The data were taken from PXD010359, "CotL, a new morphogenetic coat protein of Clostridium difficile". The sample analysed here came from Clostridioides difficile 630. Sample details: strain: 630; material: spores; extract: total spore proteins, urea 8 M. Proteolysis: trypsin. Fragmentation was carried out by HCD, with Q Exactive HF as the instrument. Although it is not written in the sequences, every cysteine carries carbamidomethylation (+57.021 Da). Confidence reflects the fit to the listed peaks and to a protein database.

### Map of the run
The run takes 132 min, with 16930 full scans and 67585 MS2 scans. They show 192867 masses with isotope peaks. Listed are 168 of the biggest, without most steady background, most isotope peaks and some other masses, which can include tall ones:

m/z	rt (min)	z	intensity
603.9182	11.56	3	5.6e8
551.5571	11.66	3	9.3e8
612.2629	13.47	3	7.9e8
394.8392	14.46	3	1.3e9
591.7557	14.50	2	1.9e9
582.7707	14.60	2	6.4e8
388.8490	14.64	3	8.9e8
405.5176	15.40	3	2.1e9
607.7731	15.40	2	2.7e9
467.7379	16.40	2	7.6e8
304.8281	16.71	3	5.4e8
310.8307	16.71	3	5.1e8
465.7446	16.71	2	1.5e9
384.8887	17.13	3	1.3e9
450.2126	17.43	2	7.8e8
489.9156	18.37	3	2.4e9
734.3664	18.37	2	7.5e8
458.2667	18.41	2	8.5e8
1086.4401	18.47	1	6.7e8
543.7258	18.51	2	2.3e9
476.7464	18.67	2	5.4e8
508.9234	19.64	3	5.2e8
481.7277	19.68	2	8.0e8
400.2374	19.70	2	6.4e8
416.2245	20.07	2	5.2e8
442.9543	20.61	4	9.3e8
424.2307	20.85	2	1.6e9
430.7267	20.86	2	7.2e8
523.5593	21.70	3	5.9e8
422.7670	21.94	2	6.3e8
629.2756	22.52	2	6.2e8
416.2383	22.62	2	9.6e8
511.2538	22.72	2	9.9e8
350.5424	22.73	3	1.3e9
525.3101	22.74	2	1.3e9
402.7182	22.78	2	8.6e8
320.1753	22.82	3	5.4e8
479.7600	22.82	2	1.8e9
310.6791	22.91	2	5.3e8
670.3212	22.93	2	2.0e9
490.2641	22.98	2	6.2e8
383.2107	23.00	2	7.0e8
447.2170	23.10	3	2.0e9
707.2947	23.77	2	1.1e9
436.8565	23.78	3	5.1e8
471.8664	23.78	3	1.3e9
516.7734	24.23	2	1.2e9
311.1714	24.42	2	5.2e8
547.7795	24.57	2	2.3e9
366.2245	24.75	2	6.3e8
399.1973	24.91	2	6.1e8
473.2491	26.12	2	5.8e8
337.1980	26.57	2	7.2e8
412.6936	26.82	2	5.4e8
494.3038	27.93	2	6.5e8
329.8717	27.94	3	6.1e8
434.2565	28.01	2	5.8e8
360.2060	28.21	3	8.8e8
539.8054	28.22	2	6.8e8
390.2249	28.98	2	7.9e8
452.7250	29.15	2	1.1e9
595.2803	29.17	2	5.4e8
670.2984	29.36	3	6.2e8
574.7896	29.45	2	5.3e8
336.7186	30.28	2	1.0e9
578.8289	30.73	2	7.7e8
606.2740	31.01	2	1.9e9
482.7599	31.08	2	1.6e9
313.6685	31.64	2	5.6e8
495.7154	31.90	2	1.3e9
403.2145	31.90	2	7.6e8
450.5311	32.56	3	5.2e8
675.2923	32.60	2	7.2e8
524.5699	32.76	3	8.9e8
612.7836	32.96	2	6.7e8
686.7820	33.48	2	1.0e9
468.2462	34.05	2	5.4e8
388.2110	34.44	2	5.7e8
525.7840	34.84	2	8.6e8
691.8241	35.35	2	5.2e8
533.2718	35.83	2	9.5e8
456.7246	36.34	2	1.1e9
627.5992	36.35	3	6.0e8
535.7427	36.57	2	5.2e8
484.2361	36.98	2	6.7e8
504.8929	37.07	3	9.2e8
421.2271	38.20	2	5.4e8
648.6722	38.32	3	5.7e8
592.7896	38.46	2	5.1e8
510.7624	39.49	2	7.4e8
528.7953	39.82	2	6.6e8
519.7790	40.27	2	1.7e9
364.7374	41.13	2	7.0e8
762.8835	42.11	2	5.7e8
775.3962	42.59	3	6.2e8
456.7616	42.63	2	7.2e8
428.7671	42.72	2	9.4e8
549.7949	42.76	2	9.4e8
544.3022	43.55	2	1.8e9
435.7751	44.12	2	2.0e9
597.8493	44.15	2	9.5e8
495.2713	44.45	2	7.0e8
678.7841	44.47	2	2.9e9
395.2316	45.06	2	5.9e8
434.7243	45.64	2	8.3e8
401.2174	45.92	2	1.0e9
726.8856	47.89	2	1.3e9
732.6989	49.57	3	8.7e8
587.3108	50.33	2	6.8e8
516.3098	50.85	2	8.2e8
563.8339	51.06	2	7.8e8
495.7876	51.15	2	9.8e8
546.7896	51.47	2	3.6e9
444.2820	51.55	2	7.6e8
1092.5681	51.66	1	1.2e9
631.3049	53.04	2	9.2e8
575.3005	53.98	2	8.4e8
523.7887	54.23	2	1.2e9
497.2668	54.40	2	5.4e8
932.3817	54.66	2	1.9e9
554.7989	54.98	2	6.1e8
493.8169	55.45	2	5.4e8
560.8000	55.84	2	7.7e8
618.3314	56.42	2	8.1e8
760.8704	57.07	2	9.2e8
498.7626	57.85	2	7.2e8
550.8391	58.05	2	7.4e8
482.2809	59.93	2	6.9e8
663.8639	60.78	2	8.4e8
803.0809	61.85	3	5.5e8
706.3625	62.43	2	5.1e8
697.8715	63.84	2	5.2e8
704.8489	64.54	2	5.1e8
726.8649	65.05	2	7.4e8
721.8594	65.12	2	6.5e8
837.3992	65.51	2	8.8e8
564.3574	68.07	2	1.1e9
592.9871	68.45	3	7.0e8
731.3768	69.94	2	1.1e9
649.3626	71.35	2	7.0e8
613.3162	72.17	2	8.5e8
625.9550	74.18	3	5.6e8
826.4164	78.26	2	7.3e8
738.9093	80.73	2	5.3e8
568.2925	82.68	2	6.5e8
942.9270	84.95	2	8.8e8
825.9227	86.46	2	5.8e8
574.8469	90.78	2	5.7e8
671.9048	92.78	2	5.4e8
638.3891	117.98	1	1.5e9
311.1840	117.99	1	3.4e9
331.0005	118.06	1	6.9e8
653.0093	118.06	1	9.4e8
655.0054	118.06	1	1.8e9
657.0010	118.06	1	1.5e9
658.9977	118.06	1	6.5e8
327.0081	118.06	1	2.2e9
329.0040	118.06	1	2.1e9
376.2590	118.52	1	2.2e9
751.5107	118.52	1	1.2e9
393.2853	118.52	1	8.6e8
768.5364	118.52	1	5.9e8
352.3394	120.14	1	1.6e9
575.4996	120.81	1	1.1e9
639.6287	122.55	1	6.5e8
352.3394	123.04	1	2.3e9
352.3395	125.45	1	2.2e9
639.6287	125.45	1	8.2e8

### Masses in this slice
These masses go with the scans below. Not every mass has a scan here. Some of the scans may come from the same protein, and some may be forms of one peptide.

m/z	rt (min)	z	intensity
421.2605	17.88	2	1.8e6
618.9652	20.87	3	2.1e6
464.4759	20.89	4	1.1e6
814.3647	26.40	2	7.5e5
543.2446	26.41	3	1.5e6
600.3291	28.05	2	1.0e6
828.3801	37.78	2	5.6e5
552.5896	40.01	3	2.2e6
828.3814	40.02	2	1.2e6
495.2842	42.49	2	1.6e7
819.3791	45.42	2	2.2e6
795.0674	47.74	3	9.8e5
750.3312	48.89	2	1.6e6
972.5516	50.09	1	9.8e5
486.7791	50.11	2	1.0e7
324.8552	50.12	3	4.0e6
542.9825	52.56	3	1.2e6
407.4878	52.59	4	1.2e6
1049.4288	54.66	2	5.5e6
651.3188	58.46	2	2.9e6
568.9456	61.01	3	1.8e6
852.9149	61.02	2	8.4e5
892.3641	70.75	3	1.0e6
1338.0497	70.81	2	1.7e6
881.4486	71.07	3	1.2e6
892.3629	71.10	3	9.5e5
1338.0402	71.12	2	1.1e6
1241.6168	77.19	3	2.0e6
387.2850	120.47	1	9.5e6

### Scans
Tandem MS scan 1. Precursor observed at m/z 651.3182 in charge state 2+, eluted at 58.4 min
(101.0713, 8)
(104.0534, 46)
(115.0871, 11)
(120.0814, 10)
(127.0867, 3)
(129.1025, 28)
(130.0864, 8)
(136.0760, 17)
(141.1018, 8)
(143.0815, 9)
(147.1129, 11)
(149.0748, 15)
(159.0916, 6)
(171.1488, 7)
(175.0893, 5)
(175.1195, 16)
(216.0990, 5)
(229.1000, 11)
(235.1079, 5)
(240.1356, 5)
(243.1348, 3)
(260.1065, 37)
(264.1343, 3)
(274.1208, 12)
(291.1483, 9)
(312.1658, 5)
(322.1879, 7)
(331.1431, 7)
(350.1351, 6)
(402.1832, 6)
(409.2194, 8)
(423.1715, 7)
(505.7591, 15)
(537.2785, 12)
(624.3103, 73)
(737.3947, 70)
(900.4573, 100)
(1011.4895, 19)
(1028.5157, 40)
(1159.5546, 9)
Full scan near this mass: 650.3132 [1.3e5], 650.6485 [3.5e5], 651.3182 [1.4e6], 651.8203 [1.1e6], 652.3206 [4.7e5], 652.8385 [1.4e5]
Possible peptides:
1. AAMQYLSQSFR [near certain, 99%]
Protein: Spore coat protein-manganese catalase (cotG, Q186C1)
Marked peaks: Imm-Q 101.0713, Imm-M 104.0534, a2 115.0871, Imm-F 120.0814, Imm-Y 136.0760, b2 143.0815, y1 175.1195, SQ internal 216.0990, SF internal 235.1079, MQ internal 260.1065, b3 274.1208, y2 322.1879, AMQ internal 331.1431, b4 402.1832, y3 409.2194, MQY internal 423.1715, y8-H2O++ 505.7591, y4 537.2785, y5 624.3103, y6 737.3947, y7 900.4573, y8-NH3 1011.4895, y8 1028.5157, y9 1159.5546

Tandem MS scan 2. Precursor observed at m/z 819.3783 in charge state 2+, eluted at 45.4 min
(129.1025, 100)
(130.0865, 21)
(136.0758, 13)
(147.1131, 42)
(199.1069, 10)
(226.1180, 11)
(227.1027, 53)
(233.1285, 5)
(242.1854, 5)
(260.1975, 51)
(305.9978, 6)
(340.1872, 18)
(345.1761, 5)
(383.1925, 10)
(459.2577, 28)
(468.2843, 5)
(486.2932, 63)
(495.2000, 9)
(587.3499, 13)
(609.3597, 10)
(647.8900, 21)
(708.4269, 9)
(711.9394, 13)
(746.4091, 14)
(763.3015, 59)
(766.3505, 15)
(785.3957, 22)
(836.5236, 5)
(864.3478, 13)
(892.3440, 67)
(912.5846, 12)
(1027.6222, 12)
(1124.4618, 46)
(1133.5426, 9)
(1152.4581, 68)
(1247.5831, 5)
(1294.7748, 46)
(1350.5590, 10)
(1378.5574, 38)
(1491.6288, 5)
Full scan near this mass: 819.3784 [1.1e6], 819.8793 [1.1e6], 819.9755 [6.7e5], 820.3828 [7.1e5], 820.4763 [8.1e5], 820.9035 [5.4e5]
Possible peptides:
1. RN(-17.03)GYSSDEPYPEIK [long shot, 35%]
Protein: Bacterioferritin (CD630_28650, Q183U9), if the peptide is right
Marked peaks: y1-H2O 129.1025, y1-NH3 130.0865, Imm-Y 136.0758, y1 147.1131, EP-CO internal 199.1069, EP internal 227.1027, y2-H2O 242.1854, y2 260.1975, PEI internal 340.1872, y4-H2O 468.2843, y4 486.2932, b9++ 495.2000, y6 746.4091, b7 763.3015, a8 864.3478, b8 892.3440, a10 1124.4618, b10 1152.4581, a12 1350.5590, b12 1378.5574, b13 1491.6288

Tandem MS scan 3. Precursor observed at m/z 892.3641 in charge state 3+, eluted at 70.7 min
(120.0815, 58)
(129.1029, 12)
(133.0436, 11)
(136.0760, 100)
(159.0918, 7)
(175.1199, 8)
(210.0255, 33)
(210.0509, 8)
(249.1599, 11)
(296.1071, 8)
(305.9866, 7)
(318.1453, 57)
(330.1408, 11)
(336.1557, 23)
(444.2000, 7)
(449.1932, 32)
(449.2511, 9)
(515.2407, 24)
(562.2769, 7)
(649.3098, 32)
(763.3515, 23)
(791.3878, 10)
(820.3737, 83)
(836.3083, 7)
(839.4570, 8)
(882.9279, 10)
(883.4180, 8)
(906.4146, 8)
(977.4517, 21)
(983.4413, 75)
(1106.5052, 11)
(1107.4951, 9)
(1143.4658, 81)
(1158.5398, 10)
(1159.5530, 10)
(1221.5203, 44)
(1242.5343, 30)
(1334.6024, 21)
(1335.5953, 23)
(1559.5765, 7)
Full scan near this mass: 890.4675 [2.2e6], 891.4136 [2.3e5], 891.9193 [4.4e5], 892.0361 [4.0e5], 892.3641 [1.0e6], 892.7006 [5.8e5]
Possible peptides:
1. GSTSSCGAYWN(+0.98)GGFVCYGNSICNR [likely, 70%]
2. GSTSSCGAYWNGGFVCYGNSICNR isolated at M+1 [long shot, 15%]
Protein: Bacterioferritin (CD630_28650, Q183U9)
Marked peaks under the best match: Imm-F 120.0815, Imm-C(cam) 133.0436, Imm-Y 136.0760, Imm-W 159.0918, y1 175.1199, y3 449.1932, y4 562.2769, y5 649.3098, y6 763.3515, y7 820.3737, y8 983.4413, y9 1143.4658, y10 1242.5343

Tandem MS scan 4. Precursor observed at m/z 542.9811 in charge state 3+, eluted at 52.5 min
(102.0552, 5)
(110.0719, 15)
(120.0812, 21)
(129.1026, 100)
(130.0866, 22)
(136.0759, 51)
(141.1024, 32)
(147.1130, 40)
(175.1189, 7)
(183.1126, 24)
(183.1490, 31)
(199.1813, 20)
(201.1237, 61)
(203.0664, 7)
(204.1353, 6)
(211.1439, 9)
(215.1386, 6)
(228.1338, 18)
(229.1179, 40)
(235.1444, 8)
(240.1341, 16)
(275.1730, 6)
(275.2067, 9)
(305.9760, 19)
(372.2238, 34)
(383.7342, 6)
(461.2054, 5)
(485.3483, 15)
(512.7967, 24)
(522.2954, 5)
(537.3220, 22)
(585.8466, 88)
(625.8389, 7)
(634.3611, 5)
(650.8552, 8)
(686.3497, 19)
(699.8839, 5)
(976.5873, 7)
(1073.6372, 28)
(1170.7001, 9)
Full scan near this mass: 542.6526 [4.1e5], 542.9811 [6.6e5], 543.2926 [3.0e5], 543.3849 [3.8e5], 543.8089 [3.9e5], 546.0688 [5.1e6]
Possible peptides:
1. IDINPPSFEKPLKK isolated at M+1 [near certain, 99%]
Protein: Spore coat protein-manganese catalase (cotG, Q186C1)
Marked peaks: Imm-E 102.0552, Imm-F 120.0812, y1-H2O 129.1026, y1-NH3 130.0866, y1 147.1130, PL-CO internal 183.1490, a2 201.1237, PL internal 211.1439, IN internal 228.1338, b2 229.1179, y2 275.2067, PSFE internal 461.2054, y4 485.3483, y9++ 537.3220, y10++ 585.8466, y11-NH3++ 634.3611, PPSFEK internal 686.3497, y8 976.5873, y9 1073.6372, y10 1170.7001

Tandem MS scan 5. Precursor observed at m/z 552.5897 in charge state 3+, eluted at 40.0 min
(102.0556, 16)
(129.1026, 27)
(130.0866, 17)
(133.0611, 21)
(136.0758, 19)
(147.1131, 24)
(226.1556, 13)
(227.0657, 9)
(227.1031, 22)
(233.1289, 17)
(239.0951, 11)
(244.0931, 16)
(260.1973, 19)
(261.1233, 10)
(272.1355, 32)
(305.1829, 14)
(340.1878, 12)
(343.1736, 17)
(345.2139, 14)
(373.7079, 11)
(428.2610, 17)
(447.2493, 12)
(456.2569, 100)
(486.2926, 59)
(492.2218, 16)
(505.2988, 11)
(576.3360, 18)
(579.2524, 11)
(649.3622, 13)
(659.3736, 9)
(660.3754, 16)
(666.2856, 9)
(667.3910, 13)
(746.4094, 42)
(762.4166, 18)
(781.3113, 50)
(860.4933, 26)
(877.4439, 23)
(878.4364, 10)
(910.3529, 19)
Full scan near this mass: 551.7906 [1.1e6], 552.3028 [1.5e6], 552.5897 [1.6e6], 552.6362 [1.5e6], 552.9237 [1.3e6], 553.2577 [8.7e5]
Possible peptides:
1. RN(+0.98)GYSSDEPYPEIK [near certain, 98%]
Protein: Bacterioferritin (CD630_28650, Q183U9)
Marked peaks: Imm-E 102.0556, y1-H2O 129.1026, y1-NH3 130.0866, Imm-Y 136.0758, y1 147.1131, EP internal 227.1031, PY-CO internal 233.1289, y2 260.1973, PY internal 261.1233, b2 272.1355, PEI internal 340.1878, y6++ 373.7079, y4 486.2926, b4 492.2218, b5 579.2524, y5 649.3622, b6 666.2856, y6 746.4094, b7 781.3113, b8 910.3529

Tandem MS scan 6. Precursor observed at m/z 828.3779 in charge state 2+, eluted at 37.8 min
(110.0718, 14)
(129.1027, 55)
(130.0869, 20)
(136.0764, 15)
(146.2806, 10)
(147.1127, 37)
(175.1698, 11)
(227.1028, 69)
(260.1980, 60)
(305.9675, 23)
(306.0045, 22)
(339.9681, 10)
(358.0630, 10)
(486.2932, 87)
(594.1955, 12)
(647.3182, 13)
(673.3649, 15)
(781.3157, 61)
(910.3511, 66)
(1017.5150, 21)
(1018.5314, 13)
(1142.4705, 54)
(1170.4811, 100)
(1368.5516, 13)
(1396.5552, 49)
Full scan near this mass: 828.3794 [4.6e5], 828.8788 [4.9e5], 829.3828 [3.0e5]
The same neutral mass as scan 5, in a different charge state, but 2 min earlier. Shared peaks include scan 5's b7, b8, y1, y2 and y4.
Possible peptides:
1. RN(+0.98)GYSSDEPYPEIK [likely, 80%]
Protein: Bacterioferritin (CD630_28650, Q183U9), if the peptide is right
Marked peaks: y1-H2O 129.1027, y1-NH3 130.0869, Imm-Y 136.0764, y1 147.1127, EP internal 227.1028, y2 260.1980, y4 486.2932, b7 781.3157, b8 910.3511, a10 1142.4705, b10 1170.4811, b12 1396.5552

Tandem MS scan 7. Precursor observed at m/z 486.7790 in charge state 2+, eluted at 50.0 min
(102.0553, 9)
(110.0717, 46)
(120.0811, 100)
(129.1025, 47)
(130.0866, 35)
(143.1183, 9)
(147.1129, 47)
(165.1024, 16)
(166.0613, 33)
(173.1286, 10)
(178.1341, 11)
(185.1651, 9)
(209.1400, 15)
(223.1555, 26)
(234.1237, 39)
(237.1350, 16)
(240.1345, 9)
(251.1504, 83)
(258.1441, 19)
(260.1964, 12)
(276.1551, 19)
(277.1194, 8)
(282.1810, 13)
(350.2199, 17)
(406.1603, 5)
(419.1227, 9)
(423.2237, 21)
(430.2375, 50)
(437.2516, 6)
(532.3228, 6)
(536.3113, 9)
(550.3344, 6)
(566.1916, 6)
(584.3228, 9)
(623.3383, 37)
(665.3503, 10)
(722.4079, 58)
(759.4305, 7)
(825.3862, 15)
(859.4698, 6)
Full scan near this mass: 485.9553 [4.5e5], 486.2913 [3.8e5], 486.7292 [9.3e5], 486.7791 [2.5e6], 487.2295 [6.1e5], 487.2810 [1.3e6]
Possible peptides:
1. LHVSLFEK [near certain, 99%]
Protein: Bacterioferritin (CD630_28650, Q183U9)
Marked peaks: Imm-E 102.0553, Imm-H 110.0717, Imm-F 120.0811, y1-H2O 129.1025, y1-NH3 130.0866, y1 147.1129, HV-CO internal 209.1400, a2 223.1555, HV internal 237.1350, b2 251.1504, y2-H2O 258.1441, y2 276.1551, FE internal 277.1194, b3 350.2199, y3 423.2237, y7++ 430.2375, b4 437.2516, b5-H2O 532.3228, y4 536.3113, b5 550.3344, y5 623.3383, y6 722.4079, y7 859.4698

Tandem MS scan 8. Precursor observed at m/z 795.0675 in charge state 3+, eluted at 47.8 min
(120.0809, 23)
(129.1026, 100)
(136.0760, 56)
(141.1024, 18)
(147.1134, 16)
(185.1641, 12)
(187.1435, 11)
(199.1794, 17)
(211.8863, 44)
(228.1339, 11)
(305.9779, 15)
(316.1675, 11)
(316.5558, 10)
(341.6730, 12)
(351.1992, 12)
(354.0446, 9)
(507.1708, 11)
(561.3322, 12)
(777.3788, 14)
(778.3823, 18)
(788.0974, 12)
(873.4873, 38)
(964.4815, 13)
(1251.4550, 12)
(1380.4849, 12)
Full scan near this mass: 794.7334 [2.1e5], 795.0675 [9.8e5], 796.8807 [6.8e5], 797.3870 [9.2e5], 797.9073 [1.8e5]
Possible peptides: unidentified

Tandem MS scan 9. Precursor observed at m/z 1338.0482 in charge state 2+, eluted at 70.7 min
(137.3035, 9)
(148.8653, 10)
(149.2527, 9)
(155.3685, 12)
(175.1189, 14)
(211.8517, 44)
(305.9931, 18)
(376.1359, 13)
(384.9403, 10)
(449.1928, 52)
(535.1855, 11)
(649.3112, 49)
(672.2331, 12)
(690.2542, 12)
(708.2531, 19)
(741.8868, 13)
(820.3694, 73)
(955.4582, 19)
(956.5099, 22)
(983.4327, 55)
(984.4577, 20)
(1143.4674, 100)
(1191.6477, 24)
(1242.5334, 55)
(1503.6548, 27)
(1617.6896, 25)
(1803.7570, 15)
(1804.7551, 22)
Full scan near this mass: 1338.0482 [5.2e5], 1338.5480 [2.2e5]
Possible peptides:
1. GSTSSCGAYWNGGFVCYGNSICNR isolated at M+1 [very likely, 90%]
Protein: Bacterioferritin (CD630_28650, Q183U9)
Marked peaks: y1 175.1189, y3 449.1928, y5 649.3112, b8-H2O 690.2542, b8 708.2531, y7 820.3694, y8 983.4327, y9 1143.4674, y10 1242.5334, y13 1503.6548, y14 1617.6896, y15 1803.7570, y15 13C 1804.7551

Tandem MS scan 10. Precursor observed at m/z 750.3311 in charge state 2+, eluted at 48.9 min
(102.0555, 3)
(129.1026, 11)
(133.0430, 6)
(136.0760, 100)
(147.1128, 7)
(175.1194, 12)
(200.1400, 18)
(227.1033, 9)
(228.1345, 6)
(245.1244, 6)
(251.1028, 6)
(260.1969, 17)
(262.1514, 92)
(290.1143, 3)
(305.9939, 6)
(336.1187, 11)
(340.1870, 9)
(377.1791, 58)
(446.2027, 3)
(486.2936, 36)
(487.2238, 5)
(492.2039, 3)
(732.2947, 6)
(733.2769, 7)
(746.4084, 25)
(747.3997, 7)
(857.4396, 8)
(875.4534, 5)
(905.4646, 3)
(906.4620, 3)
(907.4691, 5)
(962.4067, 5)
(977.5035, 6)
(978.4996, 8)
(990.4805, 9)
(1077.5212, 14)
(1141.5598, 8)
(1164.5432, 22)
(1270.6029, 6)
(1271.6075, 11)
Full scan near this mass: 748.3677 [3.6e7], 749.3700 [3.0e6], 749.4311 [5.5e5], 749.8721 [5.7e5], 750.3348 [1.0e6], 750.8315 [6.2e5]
Relative to scan 5, this peptide measures about 156.10 Da lighter. Recurring here: scan 5's y1, y2, y4 and y6. Shifted by that mass: that scan's b4 to 336.1187 (b3 here).
Possible peptides:
1. N(+0.98)GYSSDEPYPEIK [very likely, 90%]
Protein: Bacterioferritin (CD630_28650, Q183U9)
Marked peaks: Imm-E 102.0555, y1-H2O 129.1026, Imm-Y 136.0760, y1 147.1128, EP internal 227.1033, YS internal 251.1028, y2 260.1969, b3 336.1187, PEI internal 340.1870, y4 486.2936, y8-NH3++ 487.2238, y6 746.4084, y7-H2O 857.4396, y7 875.4534, y8 990.4805, y9 1077.5212, y10 1164.5432

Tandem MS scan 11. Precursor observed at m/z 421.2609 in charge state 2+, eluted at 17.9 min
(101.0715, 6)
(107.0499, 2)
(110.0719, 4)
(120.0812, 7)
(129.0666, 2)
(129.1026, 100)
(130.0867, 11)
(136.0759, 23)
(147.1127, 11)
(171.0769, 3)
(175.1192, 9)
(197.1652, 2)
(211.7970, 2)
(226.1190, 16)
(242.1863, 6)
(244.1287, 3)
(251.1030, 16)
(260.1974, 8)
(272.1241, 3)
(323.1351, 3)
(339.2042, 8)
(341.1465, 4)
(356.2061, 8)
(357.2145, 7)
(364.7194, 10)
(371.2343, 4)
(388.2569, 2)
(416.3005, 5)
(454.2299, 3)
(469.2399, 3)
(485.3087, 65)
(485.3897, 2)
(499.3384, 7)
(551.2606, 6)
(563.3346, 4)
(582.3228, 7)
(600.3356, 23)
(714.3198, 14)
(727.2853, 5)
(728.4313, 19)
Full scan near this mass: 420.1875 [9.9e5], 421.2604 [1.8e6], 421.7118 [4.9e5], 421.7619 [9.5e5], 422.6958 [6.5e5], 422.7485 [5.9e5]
Possible peptides:
1. IKDPQIK [near certain, 99%]
Protein: Spore coat protein-manganese catalase (cotG, Q186C1)
Marked peaks: Imm-Q 101.0715, y1-H2O 129.1026, y1-NH3 130.0867, y1 147.1127, PQ internal 226.1190, b2 242.1863, KD internal 244.1287, y2 260.1974, b3-H2O 339.2042, DPQ internal 341.1465, y6-NH3++ 356.2061, b3 357.2145, y6++ 364.7194, y3 388.2569, DPQI internal 454.2299, KDPQ internal 469.2399, y4 485.3087, b5 582.3228, y5 600.3356, y6 728.4313

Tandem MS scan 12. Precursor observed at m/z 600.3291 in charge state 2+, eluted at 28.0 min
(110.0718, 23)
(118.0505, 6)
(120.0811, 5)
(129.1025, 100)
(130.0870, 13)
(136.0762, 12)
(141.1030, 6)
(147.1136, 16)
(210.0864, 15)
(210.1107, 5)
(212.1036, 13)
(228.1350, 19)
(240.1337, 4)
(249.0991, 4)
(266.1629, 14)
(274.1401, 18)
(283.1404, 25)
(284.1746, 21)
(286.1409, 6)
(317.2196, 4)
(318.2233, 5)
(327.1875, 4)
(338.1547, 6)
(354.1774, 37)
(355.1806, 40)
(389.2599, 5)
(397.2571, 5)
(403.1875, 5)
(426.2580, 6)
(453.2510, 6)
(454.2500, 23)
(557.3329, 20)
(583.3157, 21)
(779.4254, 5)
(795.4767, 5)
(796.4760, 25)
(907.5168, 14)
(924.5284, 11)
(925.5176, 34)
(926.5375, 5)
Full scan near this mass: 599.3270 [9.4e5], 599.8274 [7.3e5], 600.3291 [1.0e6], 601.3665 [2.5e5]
Possible peptides: unknown

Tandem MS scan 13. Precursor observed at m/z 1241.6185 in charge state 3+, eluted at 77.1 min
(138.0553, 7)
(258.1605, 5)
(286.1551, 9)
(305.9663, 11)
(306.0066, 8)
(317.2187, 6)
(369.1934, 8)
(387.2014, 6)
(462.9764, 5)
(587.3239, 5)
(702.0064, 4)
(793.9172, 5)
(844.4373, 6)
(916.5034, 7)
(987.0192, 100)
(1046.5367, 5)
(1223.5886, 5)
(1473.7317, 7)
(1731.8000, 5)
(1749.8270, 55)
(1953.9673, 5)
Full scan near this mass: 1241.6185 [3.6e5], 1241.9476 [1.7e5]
Possible peptides: not identified

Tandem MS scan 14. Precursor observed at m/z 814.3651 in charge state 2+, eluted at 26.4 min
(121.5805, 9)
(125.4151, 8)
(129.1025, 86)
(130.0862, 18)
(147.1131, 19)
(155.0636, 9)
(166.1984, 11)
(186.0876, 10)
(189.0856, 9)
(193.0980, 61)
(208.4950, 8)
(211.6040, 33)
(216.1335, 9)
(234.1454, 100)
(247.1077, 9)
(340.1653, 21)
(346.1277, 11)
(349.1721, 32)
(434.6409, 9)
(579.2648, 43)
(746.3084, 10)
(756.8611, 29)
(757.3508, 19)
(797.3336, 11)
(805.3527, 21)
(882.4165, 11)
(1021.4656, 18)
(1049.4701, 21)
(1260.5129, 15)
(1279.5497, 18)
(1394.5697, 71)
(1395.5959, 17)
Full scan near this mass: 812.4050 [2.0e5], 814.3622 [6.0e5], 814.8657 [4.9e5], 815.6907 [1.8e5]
Possible peptides:
1. DTGSNRDFGVTEDSK [very likely, 90%]
Protein: Spore coat protein-manganese catalase (cotG, Q186C1)
Marked peaks: y1-H2O 129.1025, y1-NH3 130.0862, y1 147.1131, a2 189.0856, y2-H2O 216.1335, y2 234.1454, TED internal 346.1277, y3 349.1721, y5 579.2648, b7 746.3084, y14++ 756.8611, precursor-H2O++ 805.3527, y8 882.4165, a10 1021.4656, b10 1049.4701, b12 1279.5497, b13 1394.5697

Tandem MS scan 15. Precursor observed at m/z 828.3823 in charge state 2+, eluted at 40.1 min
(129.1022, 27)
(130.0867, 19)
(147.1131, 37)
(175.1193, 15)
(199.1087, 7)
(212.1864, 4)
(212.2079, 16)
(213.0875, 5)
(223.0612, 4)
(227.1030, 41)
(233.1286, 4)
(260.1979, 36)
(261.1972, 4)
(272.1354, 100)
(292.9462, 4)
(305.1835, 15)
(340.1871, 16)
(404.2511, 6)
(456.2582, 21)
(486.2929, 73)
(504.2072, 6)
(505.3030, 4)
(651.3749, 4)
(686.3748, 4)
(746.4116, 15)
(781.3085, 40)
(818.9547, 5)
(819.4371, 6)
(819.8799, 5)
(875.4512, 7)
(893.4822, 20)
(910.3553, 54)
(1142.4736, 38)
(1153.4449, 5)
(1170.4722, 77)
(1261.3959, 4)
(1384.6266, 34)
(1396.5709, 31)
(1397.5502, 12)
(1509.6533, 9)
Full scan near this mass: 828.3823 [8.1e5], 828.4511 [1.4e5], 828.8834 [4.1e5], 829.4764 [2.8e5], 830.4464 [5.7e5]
The same neutral mass as scan 5, in a different charge state and at about the same time. Recurring here: that scan's b2, b7, b8, y1, y2, y4 and y6.
Possible peptides:
1. RN(+0.98)GYSSDEPYPEIK [near certain, 99%]
Protein: Bacterioferritin (CD630_28650, Q183U9)
Marked peaks: y1-H2O 129.1022, y1-NH3 130.0867, y1 147.1131, EP-CO internal 199.1087, EP internal 227.1030, y2 260.1979, b2 272.1354, PEI internal 340.1871, y4 486.2929, b9++ 504.2072, y6 746.4116, b7 781.3085, y7 875.4512, b8 910.3553, a10 1142.4736, b10-NH3 1153.4449, b10 1170.4722, y12 1384.6266, b12 1396.5709, b13 1509.6533

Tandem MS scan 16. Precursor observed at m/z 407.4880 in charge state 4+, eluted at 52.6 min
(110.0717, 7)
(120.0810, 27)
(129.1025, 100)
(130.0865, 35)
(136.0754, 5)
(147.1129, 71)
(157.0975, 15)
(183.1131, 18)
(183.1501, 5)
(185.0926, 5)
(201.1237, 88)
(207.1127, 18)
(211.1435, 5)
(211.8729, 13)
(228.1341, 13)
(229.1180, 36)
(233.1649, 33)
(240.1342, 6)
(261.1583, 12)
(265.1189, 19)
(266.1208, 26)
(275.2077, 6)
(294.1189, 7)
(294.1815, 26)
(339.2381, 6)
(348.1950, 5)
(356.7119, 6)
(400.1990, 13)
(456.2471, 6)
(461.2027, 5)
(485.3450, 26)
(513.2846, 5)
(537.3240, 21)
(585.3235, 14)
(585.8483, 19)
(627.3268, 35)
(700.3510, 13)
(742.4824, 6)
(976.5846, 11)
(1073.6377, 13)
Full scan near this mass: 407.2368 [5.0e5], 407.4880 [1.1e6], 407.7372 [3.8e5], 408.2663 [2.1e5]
Possible peptides:
1. IDINPPSFEKPLKK isolated at M+1 [near certain, 99%]
Protein: Spore coat protein-manganese catalase (cotG, Q186C1)
Marked peaks: Imm-F 120.0810, y1-H2O 129.1025, y1-NH3 130.0865, y1 147.1129, PS-CO internal 157.0975, PL-CO internal 183.1501, PS internal 185.0926, a2 201.1237, PL internal 211.1435, IN internal 228.1341, b2 229.1180, y2 275.2077, KPL internal 339.2381, b4 456.2471, PSFE internal 461.2027, y4 485.3450, y9++ 537.3240, y10++ 585.8483, y6 742.4824, y8 976.5846, y9 1073.6377

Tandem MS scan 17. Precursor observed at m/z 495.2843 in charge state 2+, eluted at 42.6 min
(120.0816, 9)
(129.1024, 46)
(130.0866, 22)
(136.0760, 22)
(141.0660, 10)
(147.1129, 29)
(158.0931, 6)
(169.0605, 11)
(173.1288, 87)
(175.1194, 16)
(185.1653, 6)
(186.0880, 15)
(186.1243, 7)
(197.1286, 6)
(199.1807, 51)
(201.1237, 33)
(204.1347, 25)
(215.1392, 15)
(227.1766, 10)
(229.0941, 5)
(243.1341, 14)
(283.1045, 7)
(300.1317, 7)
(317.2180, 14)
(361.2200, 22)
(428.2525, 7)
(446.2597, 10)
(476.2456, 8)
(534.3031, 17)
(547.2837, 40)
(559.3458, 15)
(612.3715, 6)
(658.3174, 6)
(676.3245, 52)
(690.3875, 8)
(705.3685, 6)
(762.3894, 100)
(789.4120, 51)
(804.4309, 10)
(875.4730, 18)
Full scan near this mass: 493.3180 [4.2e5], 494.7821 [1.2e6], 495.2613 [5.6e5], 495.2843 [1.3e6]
Possible peptides:
1. LLGGNPVYR isolated at M+1 [near certain, 99%]
Protein: Bacterioferritin (CD630_28650, Q183U9)
Marked peaks: Imm-Y 136.0760, y1-NH3 158.0931, y1 175.1194, a2 199.1807, b2 227.1766, GGN internal 229.0941, y4 534.3031, y6 705.3685, y7 762.3894, y8 875.4730

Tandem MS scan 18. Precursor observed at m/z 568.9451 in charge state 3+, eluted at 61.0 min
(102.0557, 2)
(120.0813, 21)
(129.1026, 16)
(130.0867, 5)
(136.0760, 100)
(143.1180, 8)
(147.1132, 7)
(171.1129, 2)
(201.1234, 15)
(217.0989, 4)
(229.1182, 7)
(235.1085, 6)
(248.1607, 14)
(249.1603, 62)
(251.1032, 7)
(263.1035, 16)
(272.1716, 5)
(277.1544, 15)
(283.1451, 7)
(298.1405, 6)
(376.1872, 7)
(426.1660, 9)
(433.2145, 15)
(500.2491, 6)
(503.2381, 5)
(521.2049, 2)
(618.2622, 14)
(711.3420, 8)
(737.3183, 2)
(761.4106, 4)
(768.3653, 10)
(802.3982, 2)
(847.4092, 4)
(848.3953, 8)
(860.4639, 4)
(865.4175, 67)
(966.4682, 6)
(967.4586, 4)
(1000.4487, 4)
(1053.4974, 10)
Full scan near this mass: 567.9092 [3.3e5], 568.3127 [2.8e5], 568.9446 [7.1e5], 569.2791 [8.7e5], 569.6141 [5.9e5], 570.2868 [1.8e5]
Possible peptides:
1. LYFDLSTPGPNHDTK [near certain, 99%]
Protein: Spore coat protein-manganese catalase (cotG, Q186C1)
Marked peaks: Imm-F 120.0813, y1-H2O 129.1026, y1-NH3 130.0867, Imm-Y 136.0760, y1 147.1132, LS internal 201.1234, DL internal 229.1182, FD-CO internal 235.1085, y2 248.1607, a2 249.1603, FD internal 263.1035, b2 277.1544, FDL internal 376.1872, YFD internal 426.1660, y8++ 433.2145, y4 500.2491, PGPNH internal 503.2381, PGPNHD internal 618.2622, y6 711.3420, y7 768.3653, y8-H2O 847.4092, y8-NH3 848.3953, y8 865.4175, y9 966.4682, y10 1053.4974

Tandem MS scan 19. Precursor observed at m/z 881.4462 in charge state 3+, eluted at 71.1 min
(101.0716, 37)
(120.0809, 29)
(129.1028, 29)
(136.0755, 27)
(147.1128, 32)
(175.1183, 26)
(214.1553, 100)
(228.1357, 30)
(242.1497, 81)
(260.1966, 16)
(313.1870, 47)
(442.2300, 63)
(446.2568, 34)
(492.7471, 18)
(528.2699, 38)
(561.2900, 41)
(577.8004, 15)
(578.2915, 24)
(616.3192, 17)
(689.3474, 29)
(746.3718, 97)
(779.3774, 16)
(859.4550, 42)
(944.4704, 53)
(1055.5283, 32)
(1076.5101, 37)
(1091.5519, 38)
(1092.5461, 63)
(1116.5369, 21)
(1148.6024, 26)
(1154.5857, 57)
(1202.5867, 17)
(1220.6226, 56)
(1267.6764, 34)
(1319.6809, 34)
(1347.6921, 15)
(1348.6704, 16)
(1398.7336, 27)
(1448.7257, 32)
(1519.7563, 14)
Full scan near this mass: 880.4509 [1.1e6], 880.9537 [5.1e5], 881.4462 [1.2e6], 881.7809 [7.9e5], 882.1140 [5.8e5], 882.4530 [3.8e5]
Possible peptides:
1. VERPNPQYAVLMQEQLGGAN(+0.98)GELK [near certain, 98%]
Protein: Spore coat protein-manganese catalase (cotG, Q186C1)
Marked peaks: Imm-Q 101.0716, y1-H2O 129.1028, Imm-Y 136.0755, y1 147.1128, LGG internal 228.1357, y2 260.1966, y4 446.2568, b8++ 492.7471, b9++ 528.2699, y5 561.2900, b10++ 577.8004, y7 689.3474, y8 746.3718, y9 859.4550, b9 1055.5283, y11 1116.5369, b10 1154.5857, b11 1267.6764, b12 1398.7336

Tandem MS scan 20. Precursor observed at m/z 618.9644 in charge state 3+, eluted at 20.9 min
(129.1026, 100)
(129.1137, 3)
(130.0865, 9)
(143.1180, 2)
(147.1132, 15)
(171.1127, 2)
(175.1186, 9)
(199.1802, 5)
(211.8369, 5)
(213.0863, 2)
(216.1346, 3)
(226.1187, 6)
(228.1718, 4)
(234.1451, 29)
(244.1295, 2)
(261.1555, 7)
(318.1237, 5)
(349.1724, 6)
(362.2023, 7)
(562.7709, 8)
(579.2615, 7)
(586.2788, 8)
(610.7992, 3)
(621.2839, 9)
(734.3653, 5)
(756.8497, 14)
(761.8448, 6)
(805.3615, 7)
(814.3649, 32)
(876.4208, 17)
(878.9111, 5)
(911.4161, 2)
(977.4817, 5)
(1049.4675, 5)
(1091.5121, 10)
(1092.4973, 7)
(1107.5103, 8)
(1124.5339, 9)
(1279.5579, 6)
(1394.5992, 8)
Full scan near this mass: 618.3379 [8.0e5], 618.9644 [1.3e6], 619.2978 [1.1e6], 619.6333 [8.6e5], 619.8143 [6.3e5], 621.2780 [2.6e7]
Relative to scan 14, this peptide measures about 227.16 Da heavier. Recurring here: that scan's y1, y2, y3, y5 and y14++.
Possible peptides:
1. VKDTGSNRDFGVTEDSK [very likely, 90%]
Protein: Spore coat protein-manganese catalase (cotG, Q186C1)
Marked peaks: y1-H2O 129.1026, Imm-R 129.1137, y1-NH3 130.0865, y1 147.1132, y2-H2O 216.1346, b2 228.1718, y2 234.1451, y3 349.1724, y5 579.2615, y14++ 756.8497, y15-H2O++ 805.3615, y15++ 814.3649

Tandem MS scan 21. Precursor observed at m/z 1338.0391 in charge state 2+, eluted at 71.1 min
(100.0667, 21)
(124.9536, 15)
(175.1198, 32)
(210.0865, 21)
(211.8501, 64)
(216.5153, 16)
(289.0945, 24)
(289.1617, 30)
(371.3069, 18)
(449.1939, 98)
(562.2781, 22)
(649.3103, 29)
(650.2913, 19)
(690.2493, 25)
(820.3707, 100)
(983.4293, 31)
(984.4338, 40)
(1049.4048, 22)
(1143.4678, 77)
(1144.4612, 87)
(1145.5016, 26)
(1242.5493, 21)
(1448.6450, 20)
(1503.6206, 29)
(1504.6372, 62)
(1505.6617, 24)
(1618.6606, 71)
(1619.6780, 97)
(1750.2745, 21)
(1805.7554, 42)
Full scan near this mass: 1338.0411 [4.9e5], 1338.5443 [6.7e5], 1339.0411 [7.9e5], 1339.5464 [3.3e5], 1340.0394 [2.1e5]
Possible peptides:
1. GSTSSCGAYWNGGFVCYGDSICNR [very likely, 90%]
Protein: Bacterioferritin (CD630_28650, Q183U9) (or a close relative)
Marked peaks: y1 175.1198, y2 289.1617, y3 449.1939, y4 562.2781, y5 649.3103, b8-H2O 690.2493, y8 984.4338, y9 1144.4612, y13 1504.6372

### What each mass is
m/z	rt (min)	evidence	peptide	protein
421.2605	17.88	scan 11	IKDPQIK	cotG
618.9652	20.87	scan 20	VKDTGSNRDFGVTEDSK	cotG
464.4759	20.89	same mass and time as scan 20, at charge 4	VKDTGSNRDFGVTEDSK	cotG
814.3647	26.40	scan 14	DTGSNRDFGVTEDSK	cotG
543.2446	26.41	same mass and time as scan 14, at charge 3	DTGSNRDFGVTEDSK	cotG
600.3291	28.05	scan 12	unknown	-
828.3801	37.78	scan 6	RN(+0.98)GYSSDEPYPEIK (uncertain)	Bacterioferritin (Q183U9), if the peptide is right
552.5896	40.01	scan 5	RN(+0.98)GYSSDEPYPEIK	Bacterioferritin (Q183U9)
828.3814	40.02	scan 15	RN(+0.98)GYSSDEPYPEIK	Bacterioferritin (Q183U9)
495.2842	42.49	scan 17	LLGGNPVYR isolated at M+1	Bacterioferritin (Q183U9)
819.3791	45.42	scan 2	RN(-17.03)GYSSDEPYPEIK (only a guess)	Bacterioferritin (Q183U9), if the peptide is right
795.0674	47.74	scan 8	unknown	-
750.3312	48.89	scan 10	N(+0.98)GYSSDEPYPEIK	Bacterioferritin (Q183U9)
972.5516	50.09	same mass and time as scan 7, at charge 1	LHVSLFEK	Bacterioferritin (Q183U9)
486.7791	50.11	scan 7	LHVSLFEK	Bacterioferritin (Q183U9)
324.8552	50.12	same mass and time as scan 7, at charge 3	LHVSLFEK	Bacterioferritin (Q183U9)
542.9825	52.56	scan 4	IDINPPSFEKPLKK isolated at M+1	cotG
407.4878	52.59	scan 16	IDINPPSFEKPLKK isolated at M+1	cotG
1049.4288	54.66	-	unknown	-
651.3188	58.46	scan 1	AAMQYLSQSFR	cotG
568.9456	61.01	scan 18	LYFDLSTPGPNHDTK	cotG
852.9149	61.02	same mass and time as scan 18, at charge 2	LYFDLSTPGPNHDTK	cotG
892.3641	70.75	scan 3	GSTSSCGAYWN(+0.98)GGFVCYGNSICNR (uncertain)	Bacterioferritin (Q183U9)
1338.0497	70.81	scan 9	GSTSSCGAYWNGGFVCYGNSICNR isolated at M+1	Bacterioferritin (Q183U9)
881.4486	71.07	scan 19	VERPNPQYAVLMQEQLGGAN(+0.98)GELK	cotG
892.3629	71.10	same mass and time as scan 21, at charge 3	GSTSSCGAYWNGGFVCYGDSICNR	Bacterioferritin (Q183U9) (or a close relative)
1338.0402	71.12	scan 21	GSTSSCGAYWNGGFVCYGDSICNR	Bacterioferritin (Q183U9) (or a close relative)
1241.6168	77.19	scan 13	unknown	-
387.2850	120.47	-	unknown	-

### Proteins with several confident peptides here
- Scans 1, 4, 11, 14, 16, 18, 19 and 20: 7 peptides of Spore coat protein-manganese catalase (cotG, Q186C1). These scans cover residues 14-55 and 180-225 of its 225 residues.
- Scans 3, 5, 7, 9, 10, 15, 17 and 21: 6 peptides of Bacterioferritin (CD630_28650, Q183U9). These scans cover residues 11-24, 91-123 and 163-170 of its 177 residues. 1 of the peptides could also come from a close relative. Scans 2 and 6 may belong here too.